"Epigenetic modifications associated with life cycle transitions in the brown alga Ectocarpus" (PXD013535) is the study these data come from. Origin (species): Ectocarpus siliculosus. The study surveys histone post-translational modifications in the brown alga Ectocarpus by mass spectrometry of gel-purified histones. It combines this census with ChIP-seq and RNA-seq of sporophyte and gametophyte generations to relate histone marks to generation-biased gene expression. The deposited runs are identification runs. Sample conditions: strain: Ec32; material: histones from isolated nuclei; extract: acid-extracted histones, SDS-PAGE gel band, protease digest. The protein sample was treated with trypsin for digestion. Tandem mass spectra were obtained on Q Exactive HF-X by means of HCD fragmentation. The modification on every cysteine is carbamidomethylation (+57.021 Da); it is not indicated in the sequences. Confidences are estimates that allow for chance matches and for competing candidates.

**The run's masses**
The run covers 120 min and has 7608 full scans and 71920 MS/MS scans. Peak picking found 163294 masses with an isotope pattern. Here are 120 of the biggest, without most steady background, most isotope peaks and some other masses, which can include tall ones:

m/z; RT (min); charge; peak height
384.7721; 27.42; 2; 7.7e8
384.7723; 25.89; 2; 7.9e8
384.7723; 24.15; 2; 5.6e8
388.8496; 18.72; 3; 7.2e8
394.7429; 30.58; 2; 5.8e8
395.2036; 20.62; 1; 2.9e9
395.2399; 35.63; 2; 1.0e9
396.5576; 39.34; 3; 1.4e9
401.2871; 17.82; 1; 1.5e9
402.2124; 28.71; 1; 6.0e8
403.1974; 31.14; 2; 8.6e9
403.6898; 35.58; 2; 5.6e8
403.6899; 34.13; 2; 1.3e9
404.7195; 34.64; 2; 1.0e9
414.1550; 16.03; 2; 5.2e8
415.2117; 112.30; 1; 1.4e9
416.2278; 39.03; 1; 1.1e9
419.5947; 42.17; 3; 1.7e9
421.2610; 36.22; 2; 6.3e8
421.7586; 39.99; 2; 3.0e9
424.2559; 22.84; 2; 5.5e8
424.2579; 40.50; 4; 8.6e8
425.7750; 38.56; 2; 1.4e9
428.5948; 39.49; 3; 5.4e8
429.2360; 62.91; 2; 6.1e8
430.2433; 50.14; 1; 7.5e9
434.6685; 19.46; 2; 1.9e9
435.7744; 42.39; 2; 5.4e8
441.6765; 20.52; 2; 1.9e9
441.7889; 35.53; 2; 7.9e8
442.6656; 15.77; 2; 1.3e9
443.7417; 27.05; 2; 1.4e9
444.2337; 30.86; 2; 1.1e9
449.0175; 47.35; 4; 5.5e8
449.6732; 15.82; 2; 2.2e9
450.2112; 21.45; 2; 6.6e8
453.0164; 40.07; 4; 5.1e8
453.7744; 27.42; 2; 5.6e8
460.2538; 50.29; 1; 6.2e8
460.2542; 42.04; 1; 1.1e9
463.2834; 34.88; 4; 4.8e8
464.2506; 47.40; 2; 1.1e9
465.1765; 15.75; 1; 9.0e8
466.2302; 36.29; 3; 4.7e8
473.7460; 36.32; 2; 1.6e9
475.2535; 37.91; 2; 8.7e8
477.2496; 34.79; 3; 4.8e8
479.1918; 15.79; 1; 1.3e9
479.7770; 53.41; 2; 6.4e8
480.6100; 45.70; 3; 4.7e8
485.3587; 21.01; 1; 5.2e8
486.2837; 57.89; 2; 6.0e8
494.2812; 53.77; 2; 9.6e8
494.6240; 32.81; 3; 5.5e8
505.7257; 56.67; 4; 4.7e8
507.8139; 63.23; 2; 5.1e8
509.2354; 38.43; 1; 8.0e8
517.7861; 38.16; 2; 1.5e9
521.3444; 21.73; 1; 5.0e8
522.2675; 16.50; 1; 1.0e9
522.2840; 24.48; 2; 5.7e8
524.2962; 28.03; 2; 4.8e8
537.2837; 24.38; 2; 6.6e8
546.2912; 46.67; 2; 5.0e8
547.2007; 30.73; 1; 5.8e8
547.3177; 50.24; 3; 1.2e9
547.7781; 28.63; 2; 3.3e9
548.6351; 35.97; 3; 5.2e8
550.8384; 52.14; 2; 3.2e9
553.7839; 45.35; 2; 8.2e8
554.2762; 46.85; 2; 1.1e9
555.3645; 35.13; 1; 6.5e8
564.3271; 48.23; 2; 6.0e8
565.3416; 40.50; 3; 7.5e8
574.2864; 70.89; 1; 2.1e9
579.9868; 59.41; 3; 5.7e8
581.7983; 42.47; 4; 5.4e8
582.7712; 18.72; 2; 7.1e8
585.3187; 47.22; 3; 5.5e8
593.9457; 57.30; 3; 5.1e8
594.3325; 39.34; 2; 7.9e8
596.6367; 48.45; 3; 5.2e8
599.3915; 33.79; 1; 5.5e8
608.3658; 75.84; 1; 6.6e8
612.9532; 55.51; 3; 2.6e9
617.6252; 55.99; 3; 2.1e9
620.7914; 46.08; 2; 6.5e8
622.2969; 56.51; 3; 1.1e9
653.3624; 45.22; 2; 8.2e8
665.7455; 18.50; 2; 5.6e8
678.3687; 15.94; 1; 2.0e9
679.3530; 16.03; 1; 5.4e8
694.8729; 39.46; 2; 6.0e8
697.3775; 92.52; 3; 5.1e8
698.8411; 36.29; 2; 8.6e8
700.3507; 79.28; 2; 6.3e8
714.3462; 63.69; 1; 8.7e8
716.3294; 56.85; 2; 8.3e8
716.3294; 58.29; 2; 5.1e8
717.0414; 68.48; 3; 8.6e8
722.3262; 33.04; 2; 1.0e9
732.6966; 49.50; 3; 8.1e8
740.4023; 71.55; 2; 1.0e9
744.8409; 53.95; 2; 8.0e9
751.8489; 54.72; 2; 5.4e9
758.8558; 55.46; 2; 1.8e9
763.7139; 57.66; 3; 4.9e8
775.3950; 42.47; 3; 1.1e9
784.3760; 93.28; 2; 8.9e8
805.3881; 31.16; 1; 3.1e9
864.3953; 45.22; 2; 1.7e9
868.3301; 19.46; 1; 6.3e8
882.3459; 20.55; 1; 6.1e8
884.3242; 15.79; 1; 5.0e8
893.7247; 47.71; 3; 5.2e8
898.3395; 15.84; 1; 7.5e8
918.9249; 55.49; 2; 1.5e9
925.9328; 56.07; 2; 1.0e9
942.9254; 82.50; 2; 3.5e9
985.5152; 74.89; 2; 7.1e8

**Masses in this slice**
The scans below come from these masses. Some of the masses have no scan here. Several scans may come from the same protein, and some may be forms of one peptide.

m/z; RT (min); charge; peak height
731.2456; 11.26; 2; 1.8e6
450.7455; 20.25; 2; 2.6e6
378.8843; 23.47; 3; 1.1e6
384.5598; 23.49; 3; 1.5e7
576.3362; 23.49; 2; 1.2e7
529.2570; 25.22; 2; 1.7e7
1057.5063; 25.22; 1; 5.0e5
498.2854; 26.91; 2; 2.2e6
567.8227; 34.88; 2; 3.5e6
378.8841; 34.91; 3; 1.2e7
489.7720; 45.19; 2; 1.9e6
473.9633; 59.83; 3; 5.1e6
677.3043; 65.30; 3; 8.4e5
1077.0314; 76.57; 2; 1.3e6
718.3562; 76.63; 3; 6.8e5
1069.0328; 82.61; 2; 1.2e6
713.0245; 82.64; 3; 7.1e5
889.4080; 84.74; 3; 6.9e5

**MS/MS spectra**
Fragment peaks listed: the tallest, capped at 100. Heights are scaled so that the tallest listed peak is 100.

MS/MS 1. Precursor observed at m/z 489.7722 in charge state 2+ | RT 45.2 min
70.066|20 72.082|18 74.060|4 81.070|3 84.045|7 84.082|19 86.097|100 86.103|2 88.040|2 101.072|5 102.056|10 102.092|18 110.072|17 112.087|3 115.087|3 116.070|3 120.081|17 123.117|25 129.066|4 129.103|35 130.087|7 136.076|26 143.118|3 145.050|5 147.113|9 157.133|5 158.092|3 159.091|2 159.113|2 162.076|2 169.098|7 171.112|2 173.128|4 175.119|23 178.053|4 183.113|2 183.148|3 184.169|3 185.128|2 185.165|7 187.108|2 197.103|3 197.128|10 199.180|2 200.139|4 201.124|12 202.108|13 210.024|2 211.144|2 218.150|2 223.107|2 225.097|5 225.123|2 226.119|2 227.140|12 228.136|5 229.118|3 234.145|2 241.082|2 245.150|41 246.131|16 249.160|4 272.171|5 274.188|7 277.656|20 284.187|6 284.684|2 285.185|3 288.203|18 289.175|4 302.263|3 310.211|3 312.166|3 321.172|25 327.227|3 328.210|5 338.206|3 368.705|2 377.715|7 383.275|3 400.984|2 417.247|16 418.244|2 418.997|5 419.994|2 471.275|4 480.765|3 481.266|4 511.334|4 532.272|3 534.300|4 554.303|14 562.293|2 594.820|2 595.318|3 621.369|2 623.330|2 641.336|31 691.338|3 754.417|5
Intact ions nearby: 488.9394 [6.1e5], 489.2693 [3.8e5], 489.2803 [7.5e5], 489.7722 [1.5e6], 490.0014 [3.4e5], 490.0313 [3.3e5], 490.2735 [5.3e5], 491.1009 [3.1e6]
Identified fragments: a1 84.045, imm L/I 86.097, imm Q 101.072, imm E 102.056, imm H 110.072, imm R-17 112.087, y1-17 158.092, y1 175.119, a2 197.128, b2 225.123, y4^2 277.656, y2 288.203, a3 310.211, y5-18^2 312.166, y5^2 321.172, b3 338.206, y6-18^2 368.705, y6^2 377.715, y3 417.247, parent-18^2 480.765, parent-17^2 481.266, a5 534.300, y4 554.303, b5 562.293, y5-18 623.330, y5 641.336, b6 691.338, y6 754.417
ID: [Gln->pyro-Glu]-QLISHEIR
Estimated confidence: 0.99
Lower-ranked matches: none

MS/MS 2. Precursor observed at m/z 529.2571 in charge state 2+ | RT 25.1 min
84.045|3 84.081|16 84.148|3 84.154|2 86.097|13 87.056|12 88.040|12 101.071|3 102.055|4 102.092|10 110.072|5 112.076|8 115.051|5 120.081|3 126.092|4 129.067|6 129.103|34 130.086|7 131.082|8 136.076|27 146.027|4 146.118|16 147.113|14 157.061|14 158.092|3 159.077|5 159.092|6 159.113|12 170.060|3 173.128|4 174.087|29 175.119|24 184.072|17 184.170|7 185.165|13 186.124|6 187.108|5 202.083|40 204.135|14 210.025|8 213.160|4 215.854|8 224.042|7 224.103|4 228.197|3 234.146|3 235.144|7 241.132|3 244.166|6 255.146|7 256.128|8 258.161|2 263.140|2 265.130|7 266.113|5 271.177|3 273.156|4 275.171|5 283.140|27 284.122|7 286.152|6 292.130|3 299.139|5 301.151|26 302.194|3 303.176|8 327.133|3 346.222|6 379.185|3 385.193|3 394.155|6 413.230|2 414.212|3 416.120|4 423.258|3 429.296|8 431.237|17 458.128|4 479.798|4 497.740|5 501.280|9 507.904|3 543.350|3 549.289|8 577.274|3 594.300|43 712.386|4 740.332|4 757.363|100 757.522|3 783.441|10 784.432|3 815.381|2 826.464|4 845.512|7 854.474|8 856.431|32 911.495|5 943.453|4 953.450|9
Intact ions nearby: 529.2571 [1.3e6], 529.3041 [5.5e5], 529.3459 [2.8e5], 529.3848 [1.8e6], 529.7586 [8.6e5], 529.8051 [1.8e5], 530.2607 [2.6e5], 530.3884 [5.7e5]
Identified fragments: imm Q-17 84.045, a1 87.056, imm Q 101.071, imm Y 136.076, y1-17 158.092, int. SV-28 159.113, a2 174.087, y1 175.119, b2-18 184.072, int. SV 187.108, b2 202.083, int. VY-28 235.144, int. VY 263.140, a3 273.156, b3-18 283.140, b3-17 284.122, y2-17 286.152, int. YQ 292.130, int. YY-28 299.139, b3 301.151, y2 303.176, int. YY 327.133, y5^2 379.185, y3-17 414.212, y3 431.237, y4-17 577.274, y4 594.300, y5-17 740.332, y5 757.363, y6 856.431
ID: NSVYYQQR
Estimated confidence: 0.99
Lower-ranked matches: none

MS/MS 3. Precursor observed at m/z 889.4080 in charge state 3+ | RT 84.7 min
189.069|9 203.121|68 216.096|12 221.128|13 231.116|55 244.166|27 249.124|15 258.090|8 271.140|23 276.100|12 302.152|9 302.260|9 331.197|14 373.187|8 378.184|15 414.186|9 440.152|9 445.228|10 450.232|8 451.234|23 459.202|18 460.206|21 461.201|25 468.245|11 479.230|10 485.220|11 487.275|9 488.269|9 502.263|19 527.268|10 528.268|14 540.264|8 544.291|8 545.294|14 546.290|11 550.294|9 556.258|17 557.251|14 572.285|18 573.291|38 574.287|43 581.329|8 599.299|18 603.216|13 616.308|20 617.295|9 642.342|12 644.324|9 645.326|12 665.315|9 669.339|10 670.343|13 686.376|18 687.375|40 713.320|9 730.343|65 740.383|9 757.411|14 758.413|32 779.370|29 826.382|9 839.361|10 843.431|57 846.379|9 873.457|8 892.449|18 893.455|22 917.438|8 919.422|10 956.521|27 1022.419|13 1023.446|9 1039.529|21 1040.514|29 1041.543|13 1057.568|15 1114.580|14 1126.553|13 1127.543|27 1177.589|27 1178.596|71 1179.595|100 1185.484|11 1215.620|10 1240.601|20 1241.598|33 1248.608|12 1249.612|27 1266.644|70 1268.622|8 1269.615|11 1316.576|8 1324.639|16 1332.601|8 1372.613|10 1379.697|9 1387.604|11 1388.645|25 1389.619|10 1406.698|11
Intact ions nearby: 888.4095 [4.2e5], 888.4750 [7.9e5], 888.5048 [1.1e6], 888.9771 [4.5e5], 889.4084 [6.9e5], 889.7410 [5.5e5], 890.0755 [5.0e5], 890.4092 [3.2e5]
Identified fragments: nothing assigned
ID: unidentified

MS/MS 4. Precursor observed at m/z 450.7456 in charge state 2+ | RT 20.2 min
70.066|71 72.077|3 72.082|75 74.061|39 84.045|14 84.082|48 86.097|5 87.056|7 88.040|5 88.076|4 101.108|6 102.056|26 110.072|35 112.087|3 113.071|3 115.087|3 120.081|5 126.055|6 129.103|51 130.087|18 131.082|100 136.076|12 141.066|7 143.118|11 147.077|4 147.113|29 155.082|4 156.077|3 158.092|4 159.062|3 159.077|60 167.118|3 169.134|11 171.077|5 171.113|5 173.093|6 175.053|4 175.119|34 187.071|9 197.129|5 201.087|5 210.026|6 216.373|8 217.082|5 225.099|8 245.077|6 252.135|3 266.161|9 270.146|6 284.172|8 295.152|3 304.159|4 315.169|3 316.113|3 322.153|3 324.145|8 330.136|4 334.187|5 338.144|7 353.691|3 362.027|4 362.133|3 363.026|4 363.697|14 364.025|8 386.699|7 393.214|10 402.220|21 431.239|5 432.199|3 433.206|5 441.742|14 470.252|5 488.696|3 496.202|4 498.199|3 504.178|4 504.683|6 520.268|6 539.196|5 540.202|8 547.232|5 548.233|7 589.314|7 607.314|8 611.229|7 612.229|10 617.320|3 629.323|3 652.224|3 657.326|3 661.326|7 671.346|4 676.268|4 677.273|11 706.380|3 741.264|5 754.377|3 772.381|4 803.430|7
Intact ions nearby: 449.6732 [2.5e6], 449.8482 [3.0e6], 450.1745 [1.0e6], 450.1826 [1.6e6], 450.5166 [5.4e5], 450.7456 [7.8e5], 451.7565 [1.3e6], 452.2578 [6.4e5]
Identified fragments: imm P 70.066, imm V 72.082, imm K-17 84.082, imm K 101.108, imm H 110.072, y1-18 129.103, y1-17 130.087, y1 147.113, a2 167.118, y2-18 266.161, y2 284.172, y4^2 304.159, int. PVH 334.187, y5^2 353.691, y6^2 402.220, b4 431.239, parent-18^2 441.742, y3 470.252, int. PVHW 520.268, y4 607.314, b5 617.320, int. PVHWH 657.326, y5 706.380, b6 754.377, y6 803.430
ID: PPVHWHK
Estimated confidence: 0.99
Lower-ranked matches: none

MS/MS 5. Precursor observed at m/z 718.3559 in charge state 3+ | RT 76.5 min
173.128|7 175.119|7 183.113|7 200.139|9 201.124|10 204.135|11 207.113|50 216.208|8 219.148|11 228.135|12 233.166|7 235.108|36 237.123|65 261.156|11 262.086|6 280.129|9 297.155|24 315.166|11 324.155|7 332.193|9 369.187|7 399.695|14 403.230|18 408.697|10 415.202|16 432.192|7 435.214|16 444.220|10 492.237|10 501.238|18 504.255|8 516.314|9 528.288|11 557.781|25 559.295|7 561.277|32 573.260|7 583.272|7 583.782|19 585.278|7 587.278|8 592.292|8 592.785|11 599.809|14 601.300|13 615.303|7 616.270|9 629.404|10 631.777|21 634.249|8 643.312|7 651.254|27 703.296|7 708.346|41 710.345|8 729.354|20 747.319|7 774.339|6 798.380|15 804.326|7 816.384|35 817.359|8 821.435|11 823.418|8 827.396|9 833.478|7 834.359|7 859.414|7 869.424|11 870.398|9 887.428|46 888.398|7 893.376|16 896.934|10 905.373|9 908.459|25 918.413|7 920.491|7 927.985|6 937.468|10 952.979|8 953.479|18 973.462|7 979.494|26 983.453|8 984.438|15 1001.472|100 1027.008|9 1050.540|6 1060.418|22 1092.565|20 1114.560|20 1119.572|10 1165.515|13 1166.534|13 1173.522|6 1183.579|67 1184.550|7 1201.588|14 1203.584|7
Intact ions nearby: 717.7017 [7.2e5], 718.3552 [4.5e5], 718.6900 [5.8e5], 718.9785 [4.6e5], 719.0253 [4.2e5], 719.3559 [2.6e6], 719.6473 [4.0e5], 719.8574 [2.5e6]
Identified fragments: y2 204.135, b2 262.086, y3-17 315.166, y3 332.193, y4 403.230, b4 432.192, y5 516.314, y6 629.404, b6 634.249, y8 833.478, b8 834.359, y11 1092.565
ID: NM[Oxidation]GLSDLSVQGDSGFLLAQGK
Estimated confidence: 0.90
Lower-ranked matches: none

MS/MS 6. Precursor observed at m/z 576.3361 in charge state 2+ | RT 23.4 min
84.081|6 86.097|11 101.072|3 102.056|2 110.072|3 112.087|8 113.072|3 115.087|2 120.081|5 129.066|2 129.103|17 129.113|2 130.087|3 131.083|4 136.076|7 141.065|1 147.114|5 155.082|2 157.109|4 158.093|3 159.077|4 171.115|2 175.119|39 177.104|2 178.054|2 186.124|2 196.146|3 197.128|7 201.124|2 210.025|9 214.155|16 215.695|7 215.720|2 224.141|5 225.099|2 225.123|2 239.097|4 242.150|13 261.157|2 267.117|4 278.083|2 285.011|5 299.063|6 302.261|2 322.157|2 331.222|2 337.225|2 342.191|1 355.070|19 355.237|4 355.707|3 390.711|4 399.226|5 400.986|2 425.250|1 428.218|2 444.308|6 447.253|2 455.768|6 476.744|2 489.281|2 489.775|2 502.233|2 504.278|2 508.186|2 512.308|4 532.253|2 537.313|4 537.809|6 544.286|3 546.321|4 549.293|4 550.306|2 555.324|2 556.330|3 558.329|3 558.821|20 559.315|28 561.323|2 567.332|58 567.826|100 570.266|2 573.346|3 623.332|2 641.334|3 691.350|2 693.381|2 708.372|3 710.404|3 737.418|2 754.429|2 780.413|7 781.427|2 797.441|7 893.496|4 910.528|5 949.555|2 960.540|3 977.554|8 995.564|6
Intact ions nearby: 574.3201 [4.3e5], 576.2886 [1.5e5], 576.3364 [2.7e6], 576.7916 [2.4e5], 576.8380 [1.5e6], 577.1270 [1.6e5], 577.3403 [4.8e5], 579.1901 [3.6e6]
Identified fragments: imm L/I 86.097, a1 101.072, imm E 102.056, imm H 110.072, imm R-17 112.087, imm R 129.113, y1-18 157.109, y1-17 158.093, y1 175.119, int. IS 201.124, a2 214.155, b2-18 224.141, int. SH 225.099, b2-17 225.123, b2 242.150, y2 331.222, b3-18 337.225, b3 355.237, y5^2 355.707, y6-17^2 390.711, y6^2 399.226, y3 444.308, y7-17^2 447.253, y7^2 455.768, b8^2 489.281, y8^2 512.308, y4-17 556.330, b5-18 561.323, parent-18^2 567.332, parent-17^2 567.826, y4 573.346, b6-17 691.350, y5-17 693.381, b6 708.372, y5 710.404, y6-17 780.413, y6 797.441, y7-17 893.496, y7 910.528, a8 949.555, b8-17 960.540, b8 977.554
ID: QLISHEIRR
Estimated confidence: 0.99
Lower-ranked matches: none

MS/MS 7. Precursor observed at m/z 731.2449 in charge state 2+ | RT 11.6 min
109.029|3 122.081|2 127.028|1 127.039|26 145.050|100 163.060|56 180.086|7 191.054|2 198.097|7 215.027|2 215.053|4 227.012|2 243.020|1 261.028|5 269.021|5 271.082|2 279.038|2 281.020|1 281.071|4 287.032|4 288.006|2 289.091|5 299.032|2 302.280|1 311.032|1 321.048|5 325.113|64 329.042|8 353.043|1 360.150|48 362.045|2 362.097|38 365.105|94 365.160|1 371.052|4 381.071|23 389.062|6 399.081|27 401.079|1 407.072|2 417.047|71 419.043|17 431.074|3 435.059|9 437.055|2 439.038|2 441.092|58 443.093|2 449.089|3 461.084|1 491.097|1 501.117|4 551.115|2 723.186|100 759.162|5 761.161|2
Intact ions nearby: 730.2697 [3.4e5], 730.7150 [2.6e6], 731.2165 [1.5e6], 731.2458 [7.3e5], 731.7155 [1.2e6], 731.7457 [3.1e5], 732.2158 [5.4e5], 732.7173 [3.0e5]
Identified fragments: nothing assigned
ID: none found

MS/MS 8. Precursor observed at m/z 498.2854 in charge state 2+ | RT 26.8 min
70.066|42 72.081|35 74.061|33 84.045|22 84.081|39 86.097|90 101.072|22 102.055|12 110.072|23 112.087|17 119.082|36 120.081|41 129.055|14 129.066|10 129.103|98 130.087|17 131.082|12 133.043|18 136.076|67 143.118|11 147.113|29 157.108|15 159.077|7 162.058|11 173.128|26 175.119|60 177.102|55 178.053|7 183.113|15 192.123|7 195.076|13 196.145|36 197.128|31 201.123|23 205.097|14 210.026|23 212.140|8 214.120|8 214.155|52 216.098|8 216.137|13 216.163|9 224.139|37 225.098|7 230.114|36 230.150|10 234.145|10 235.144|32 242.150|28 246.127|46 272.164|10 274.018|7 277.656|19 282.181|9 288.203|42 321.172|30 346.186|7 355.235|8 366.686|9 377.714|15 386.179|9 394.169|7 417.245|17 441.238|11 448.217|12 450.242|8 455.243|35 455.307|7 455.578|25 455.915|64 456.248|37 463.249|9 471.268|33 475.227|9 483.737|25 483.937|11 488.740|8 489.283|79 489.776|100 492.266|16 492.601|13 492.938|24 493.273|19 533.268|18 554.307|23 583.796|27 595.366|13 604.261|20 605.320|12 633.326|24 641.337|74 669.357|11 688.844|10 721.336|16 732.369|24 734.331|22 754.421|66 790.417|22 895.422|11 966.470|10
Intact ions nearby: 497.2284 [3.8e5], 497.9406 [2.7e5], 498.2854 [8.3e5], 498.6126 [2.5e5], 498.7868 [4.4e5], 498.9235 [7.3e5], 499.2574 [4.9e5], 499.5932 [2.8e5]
Relative to scan 1, this peptide measures about 17.03 Da heavier. Recurring here: that scan's y2, y3, y4, y4^2, y5, y5^2, y6 and y6^2. Shifted by that mass: scan 1's b2 to 242.150, b3 to 355.235.
Identified fragments: imm E-18 84.045, imm L/I 86.097, a1 101.072, imm E 102.055, imm H 110.072, imm R-17 112.087, y1-18 157.108, y1 175.119, a2 214.155, b2-18 224.139, b2 242.150, y4^2 277.656, y2 288.203, y5^2 321.172, b3 355.235, y6^2 377.714, y3 417.245, parent-18^2 489.283, parent-17^2 489.776, y4 554.307, y5 641.337, y6 754.421
ID: QLISHEIR
Estimated confidence: 0.99
Lower-ranked matches: none
Likely interfering peptide: TQVTVAYKEENGR (3+), giving b2 230.114, y3 346.186, y4 475.227, y7 895.422, y8 966.470

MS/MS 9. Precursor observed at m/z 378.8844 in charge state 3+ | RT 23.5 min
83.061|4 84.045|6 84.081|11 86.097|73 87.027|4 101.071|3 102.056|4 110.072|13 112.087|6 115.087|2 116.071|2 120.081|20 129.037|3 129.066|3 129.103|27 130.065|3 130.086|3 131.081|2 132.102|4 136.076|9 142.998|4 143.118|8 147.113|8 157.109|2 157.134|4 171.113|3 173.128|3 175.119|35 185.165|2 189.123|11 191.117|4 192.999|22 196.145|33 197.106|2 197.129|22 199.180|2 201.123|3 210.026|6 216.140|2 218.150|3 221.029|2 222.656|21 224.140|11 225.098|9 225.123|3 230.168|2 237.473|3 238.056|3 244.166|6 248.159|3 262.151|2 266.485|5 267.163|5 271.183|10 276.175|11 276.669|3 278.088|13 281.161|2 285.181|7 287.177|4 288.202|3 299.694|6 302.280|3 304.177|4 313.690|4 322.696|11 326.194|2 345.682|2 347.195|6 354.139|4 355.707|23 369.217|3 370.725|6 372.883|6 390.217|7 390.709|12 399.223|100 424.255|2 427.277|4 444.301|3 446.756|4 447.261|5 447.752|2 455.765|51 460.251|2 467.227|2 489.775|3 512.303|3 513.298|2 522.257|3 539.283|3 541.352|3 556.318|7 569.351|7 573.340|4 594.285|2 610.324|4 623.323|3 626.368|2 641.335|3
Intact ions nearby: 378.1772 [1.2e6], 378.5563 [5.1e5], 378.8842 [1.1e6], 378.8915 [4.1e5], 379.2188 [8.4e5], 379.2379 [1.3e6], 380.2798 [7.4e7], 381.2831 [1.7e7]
Compared with scan 6, the neutral mass is about 17.03 Da lighter. Recurring here: that scan's y1, y3, y5^2, y6^2, y7^2 and y8^2. Shifted by that mass: scan 6's b2 to 225.123.
Identified fragments: a1 84.045, imm L/I 86.097, imm Q 101.071, imm E 102.056, imm H 110.072, imm R-17 112.087, y1-18 157.109, int. IS-28 173.128, y1 175.119, int. SH-28 197.106, a2 197.129, int. IS 201.123, y3^2 222.656, int. SH 225.098, b2 225.123, y6^3 266.485, y4^2 287.177, y7^3 304.177, y5-17^2 347.195, int. SHE 354.139, y5^2 355.707, parent-18^3 372.883, y6-18^2 390.217, y6-17^2 390.709, y6^2 399.223, y3-17 427.277, y3 444.301, y7-18^2 446.756, y7^2 455.765, int. ISHE 467.227, y8^2 512.303, y4-17 556.318
ID: [Gln->pyro-Glu]-QLISHEIRR
Estimated confidence: 0.99
Lower-ranked matches: none

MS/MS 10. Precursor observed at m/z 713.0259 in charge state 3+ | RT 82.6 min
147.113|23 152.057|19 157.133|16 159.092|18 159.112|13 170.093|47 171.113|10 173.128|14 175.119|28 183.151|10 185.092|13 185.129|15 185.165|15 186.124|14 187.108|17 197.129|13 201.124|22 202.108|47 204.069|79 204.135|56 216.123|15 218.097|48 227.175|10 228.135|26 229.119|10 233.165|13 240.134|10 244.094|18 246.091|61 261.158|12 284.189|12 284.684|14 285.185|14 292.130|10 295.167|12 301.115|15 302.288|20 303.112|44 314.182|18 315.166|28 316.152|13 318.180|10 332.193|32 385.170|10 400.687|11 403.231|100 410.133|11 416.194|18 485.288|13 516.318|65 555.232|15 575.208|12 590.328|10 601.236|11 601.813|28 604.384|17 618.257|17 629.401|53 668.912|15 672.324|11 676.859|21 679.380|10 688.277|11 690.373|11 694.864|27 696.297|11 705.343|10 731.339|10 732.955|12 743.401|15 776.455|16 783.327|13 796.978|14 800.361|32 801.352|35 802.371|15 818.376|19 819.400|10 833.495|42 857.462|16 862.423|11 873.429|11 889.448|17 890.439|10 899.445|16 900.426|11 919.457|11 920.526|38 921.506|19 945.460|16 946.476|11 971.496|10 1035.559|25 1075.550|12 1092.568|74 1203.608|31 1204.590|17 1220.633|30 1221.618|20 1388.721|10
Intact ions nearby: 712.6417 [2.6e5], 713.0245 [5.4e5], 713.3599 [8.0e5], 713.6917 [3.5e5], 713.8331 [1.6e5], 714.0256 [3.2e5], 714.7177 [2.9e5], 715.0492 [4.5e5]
Relative to scan 5, the neutral mass is about 15.99 Da lighter. Shared peaks include scan 5's y2, y3, y4, y5, y6, y8 and y11. Shifted by that mass: scan 5's b2 to 246.091, b4 to 416.194, b6 to 618.257, b8 to 818.376.
Identified fragments: y1 147.113, int. LA-28 157.133, int. GL 171.113, int. LS-28 173.128, int. LA 185.129, y2-18 186.124, y2-17 187.108, int. LS 201.124, y2 204.135, a2 218.097, int. LL 227.175, int. VQ 228.135, int. DL 229.119, b2 246.091, int. SGF 292.130, int. QGD 301.115, b3 303.112, y3-18 314.182, y3-17 315.166, int. LSD 316.152, int. GFL 318.180, y3 332.193, y4 403.231, b4 416.194, y5 516.318, b6-17 601.236, y12-18^2 601.813, b6 618.257, y6 629.401, y14-18^2 694.864, b7 731.339, y7 776.455, b8-18 800.361, b8-17 801.352, b8 818.376, y8 833.495, b9-18 899.445, b9-17 900.426, y9 920.526, y10 1035.559, y11-17 1075.550, y11 1092.568, y12-17 1203.608, y12 1220.633, y14-18 1388.721
ID: NMGLSDLSVQGDSGFLLAQGK
Estimated confidence: 0.99
Lower-ranked matches: none

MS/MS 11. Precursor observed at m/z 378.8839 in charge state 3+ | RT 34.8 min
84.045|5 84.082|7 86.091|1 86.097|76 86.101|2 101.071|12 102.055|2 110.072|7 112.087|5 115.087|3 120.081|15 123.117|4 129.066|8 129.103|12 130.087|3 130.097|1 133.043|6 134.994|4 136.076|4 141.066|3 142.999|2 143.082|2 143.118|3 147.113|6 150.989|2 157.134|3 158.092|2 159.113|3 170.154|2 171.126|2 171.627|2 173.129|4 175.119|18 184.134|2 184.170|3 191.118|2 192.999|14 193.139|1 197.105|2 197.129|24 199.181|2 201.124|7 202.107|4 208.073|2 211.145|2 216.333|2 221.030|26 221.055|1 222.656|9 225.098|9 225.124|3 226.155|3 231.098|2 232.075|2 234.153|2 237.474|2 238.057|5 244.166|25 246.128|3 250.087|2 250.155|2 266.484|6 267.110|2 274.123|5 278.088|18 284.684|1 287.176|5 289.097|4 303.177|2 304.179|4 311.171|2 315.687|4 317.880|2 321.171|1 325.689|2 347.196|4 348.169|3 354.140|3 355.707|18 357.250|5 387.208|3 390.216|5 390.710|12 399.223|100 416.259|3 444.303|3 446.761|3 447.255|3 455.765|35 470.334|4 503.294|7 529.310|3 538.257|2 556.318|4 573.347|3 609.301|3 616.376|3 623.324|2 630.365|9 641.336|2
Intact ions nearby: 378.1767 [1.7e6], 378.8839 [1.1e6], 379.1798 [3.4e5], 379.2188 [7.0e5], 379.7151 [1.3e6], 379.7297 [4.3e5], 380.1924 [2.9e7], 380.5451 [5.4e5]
Same precursor as scan 9, but 11 min later. Shared peaks include scan 9's y3, y3^2, y4^2, y5^2, y6^2, y6^3, y7^2 and y7^3.
Identified fragments: a1 84.045, imm L/I 86.097, imm Q 101.071, imm E 102.055, imm H 110.072, imm R-17 112.087, y1-17 158.092, int. IS-28 173.129, y1 175.119, int. SH-28 197.105, a2 197.129, int. IS 201.124, y3^2 222.656, int. SH 225.098, b2 225.124, y6^3 266.484, int. HE 267.110, y4^2 287.176, y7^3 304.179, y5-17^2 347.196, int. SHE 354.140, y5^2 355.707, y6-18^2 390.216, y6-17^2 390.710, y6^2 399.223, y3 444.303, y7-18^2 446.761, y7-17^2 447.255, y7^2 455.765, y4-17 556.318, y4 573.347
ID: [Gln->pyro-Glu]-QLISHEIRR
Estimated confidence: 0.99
Lower-ranked matches: none
Likely interfering peptide: GACLLPK (2+), giving b2 129.066, y1 147.113, y2 244.166, b3 289.097, y3 357.250, y4 470.334, y5 630.365

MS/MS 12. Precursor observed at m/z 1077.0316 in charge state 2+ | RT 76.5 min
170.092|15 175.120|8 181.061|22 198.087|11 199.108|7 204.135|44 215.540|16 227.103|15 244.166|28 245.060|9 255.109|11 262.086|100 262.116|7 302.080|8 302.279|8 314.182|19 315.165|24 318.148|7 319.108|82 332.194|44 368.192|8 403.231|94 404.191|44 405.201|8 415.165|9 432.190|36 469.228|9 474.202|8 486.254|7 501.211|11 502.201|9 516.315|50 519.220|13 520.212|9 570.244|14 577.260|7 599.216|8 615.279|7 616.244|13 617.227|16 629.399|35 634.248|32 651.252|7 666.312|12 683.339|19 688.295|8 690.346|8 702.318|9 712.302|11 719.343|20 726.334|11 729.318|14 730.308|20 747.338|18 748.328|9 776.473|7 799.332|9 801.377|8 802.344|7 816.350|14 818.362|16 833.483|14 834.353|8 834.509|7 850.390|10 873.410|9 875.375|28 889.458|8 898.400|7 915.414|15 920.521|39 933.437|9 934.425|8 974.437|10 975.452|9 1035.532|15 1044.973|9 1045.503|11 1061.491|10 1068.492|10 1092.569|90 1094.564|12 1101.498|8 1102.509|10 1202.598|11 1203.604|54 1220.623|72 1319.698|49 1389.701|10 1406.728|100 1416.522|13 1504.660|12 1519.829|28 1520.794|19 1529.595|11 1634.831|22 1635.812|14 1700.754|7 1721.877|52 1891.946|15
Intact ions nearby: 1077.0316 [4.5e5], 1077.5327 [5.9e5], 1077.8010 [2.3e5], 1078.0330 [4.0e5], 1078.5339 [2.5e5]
Same neutral mass as scan 5, at another charge and at about the same time. The peaks in common include scan 5's b8, y2, y3, y4, y5, y6, y8 and y11.
Identified fragments: b2-64 198.087, y2 204.135, b2-17 245.060, b3-64 255.109, b2 262.086, b3-17 302.080, y3-18 314.182, y3-17 315.165, int. M[Oxidation]GL 318.148, b3 319.108, y3 332.194, b4-64 368.192, y4 403.231, b4-17 415.165, b4 432.190, b5-18 501.211, b5-17 502.201, y5 516.315, b5 519.220, b6-18 616.244, b6-17 617.227, y6 629.399, b6 634.248, b7-64 683.339, a7 719.343, b7-18 729.318, b7-17 730.308, b7 747.338, y7 776.473, b8-18 816.350, y8 833.483, b8 834.353, b9-18 915.414, y9 920.521, b9 933.437, y10 1035.532, b10 1061.491, y11 1092.569, b11-17 1101.498, b11-17+i 1102.509, y12-18 1202.598, y12-17 1203.604, y12 1220.623, y13 1319.698, y14-17 1389.701, y14 1406.728, y15 1519.829, y16 1634.831, y17 1721.877
ID: NM[Oxidation]GLSDLSVQGDSGFLLAQGK
Estimated confidence: 0.99
Lower-ranked matches: none

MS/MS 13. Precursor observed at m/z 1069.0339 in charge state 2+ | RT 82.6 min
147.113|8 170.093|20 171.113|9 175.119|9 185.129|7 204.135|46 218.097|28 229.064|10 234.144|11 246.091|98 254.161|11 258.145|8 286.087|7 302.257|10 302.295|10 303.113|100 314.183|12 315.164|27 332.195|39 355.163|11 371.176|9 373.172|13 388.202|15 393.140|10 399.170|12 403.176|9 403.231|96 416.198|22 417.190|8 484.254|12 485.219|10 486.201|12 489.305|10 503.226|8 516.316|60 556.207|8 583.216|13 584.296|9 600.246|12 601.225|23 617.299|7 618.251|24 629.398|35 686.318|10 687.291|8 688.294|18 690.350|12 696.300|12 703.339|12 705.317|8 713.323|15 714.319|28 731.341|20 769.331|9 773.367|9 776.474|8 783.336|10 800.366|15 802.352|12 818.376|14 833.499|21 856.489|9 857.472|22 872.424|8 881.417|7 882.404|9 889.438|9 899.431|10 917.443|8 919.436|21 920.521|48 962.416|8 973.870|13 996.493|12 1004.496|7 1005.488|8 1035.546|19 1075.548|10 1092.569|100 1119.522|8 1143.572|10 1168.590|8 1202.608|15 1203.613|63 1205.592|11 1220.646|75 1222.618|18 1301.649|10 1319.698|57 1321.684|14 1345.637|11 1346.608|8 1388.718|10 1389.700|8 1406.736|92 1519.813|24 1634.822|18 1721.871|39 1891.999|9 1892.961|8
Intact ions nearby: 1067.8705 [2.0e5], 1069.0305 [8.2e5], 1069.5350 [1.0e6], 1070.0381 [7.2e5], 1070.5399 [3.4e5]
The same neutral mass as scan 10, in a different charge state and at about the same time. The peaks in common include that scan's y4, y5, y6, y8, y9, y10, y11 and y12.
Identified fragments: y1 147.113, int. GL 171.113, int. LA 185.129, y2 204.135, a2 218.097, b2-17 229.064, b2 246.091, int. GLS 258.145, b3-17 286.087, b3 303.113, y3-18 314.183, y3-17 315.164, y3 332.195, int. GLSD 373.172, a4 388.202, b4-17 399.170, y4 403.231, b4 416.198, b5-18 485.219, b5-17 486.201, b5 503.226, y5 516.316, b6-18 600.246, b6-17 601.225, b6 618.251, y6 629.398, b7-18 713.323, b7-17 714.319, b7 731.341, y7 776.474, b8-18 800.366, b8 818.376, y8 833.499, b9-18 899.431, b9 917.443, y9 920.521, y10 1035.546, y11-17 1075.548, y11 1092.569, y12-18 1202.608, y12-17 1203.613, y12 1220.646, y13 1319.698, y14-18 1388.718, y14-17 1389.700, y14 1406.736, y15 1519.813, y16 1634.822, y17 1721.871, y19 1891.999
ID: NMGLSDLSVQGDSGFLLAQGK
Estimated confidence: 0.99
Lower-ranked matches: none

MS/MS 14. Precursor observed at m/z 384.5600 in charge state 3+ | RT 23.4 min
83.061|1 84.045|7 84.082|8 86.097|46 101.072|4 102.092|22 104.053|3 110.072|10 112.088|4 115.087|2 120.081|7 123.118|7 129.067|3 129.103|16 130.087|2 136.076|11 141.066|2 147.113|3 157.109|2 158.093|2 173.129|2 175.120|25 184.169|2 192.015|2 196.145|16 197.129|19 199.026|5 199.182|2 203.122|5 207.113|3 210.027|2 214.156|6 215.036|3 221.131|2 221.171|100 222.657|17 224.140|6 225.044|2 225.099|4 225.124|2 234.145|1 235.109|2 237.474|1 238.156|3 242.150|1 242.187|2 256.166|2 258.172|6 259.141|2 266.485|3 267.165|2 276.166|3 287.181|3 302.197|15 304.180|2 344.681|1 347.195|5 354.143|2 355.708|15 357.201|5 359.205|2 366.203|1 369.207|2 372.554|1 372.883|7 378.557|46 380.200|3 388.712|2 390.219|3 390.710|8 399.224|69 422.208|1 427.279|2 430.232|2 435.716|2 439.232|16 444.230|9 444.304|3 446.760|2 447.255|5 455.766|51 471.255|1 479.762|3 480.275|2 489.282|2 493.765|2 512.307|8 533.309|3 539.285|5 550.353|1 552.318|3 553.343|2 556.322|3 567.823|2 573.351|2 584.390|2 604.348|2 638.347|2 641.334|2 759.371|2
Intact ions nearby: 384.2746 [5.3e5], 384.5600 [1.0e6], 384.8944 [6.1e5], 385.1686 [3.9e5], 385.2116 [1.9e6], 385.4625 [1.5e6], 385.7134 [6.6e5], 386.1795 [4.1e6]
Same neutral mass as scan 6, at another charge and at about the same time. Shared peaks include scan 6's b8^2, y1, y3, y4, y5^2, y6^2, y7^2 and y8^2.
Identified fragments: imm E-18 84.045, imm L/I 86.097, a1 101.072, imm H 110.072, imm R-17 112.088, y1-18 157.109, y1-17 158.093, y1 175.120, a2 214.156, y3^2 222.657, b2-18 224.140, int. SH 225.099, b2-17 225.124, b2 242.150, y6^3 266.485, y4^2 287.181, y7^3 304.180, y5-17^2 347.195, int. SHE 354.143, y5^2 355.708, parent-18^3 378.557, y6-18^2 390.219, y6-17^2 390.710, y6^2 399.224, y3-17 427.279, y3 444.304, y7-18^2 446.760, y7-17^2 447.255, y7^2 455.766, b8-18^2 480.275, b8^2 489.282, y8^2 512.307, y4-17 556.322, y4 573.351
ID: QLISHEIRR
Estimated confidence: 0.99
Lower-ranked matches: none

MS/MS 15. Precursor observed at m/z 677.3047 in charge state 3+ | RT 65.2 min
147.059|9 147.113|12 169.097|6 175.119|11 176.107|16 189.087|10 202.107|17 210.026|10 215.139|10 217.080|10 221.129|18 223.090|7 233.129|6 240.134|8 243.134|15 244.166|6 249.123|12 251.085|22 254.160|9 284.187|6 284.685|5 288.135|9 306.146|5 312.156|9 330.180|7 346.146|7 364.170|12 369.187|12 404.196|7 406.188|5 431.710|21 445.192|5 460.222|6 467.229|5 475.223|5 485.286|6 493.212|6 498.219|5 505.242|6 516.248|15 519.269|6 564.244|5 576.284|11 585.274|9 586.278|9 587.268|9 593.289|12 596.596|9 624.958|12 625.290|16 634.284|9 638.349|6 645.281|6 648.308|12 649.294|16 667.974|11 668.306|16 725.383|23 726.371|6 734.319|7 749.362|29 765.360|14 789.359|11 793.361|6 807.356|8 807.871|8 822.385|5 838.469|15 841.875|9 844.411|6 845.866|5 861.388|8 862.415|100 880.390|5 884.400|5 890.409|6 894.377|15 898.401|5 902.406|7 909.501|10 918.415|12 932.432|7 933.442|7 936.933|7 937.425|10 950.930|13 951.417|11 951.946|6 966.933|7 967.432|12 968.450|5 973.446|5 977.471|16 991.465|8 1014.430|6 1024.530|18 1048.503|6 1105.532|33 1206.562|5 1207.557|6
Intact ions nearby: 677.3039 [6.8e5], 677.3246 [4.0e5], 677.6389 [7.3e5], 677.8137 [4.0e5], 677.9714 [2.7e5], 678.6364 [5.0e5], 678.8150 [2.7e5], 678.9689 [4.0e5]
Identified fragments: nothing assigned
ID: unknown

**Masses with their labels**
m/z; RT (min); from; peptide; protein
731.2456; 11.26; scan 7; unassigned; -
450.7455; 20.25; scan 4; PPVHWHK; Uncharacterized protein (D8LHA9)
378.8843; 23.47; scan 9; [Gln->pyro-Glu]-QLISHEIRR; Uncharacterized protein (D8LHA9)
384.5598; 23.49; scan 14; QLISHEIRR; Uncharacterized protein (D8LHA9)
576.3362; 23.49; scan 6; QLISHEIRR; Uncharacterized protein (D8LHA9)
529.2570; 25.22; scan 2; NSVYYQQR; Uncharacterized protein (D8LHA9)
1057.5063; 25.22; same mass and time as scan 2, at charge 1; NSVYYQQR; Uncharacterized protein (D8LHA9)
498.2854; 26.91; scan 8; QLISHEIR; Uncharacterized protein (D8LHA9)
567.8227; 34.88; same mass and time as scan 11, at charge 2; [Gln->pyro-Glu]-QLISHEIRR; Uncharacterized protein (D8LHA9)
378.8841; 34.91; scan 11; [Gln->pyro-Glu]-QLISHEIRR; Uncharacterized protein (D8LHA9)
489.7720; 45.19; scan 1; [Gln->pyro-Glu]-QLISHEIR; Uncharacterized protein (D8LHA9)
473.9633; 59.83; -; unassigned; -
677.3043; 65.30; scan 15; unassigned; -
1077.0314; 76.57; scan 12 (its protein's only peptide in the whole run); NM[Oxidation]GLSDLSVQGDSGFLLAQGK; Uncharacterized protein (D8LIW8) (rests on one peptide)
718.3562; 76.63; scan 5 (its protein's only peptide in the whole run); NM[Oxidation]GLSDLSVQGDSGFLLAQGK; Uncharacterized protein (D8LIW8) (rests on one peptide)
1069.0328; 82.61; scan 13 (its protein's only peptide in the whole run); NMGLSDLSVQGDSGFLLAQGK; Uncharacterized protein (D8LIW8) (rests on one peptide)
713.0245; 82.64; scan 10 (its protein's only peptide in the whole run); NMGLSDLSVQGDSGFLLAQGK; Uncharacterized protein (D8LIW8) (rests on one peptide)
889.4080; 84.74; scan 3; unassigned; -

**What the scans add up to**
- Scans 1, 2, 4, 6, 8, 9, 11 and 14: 4 peptides of Uncharacterized protein (Esi_0019_0147, D8LHA9). These scans cover residues 2-8, 13-21 and 53-60 of its 69 residues.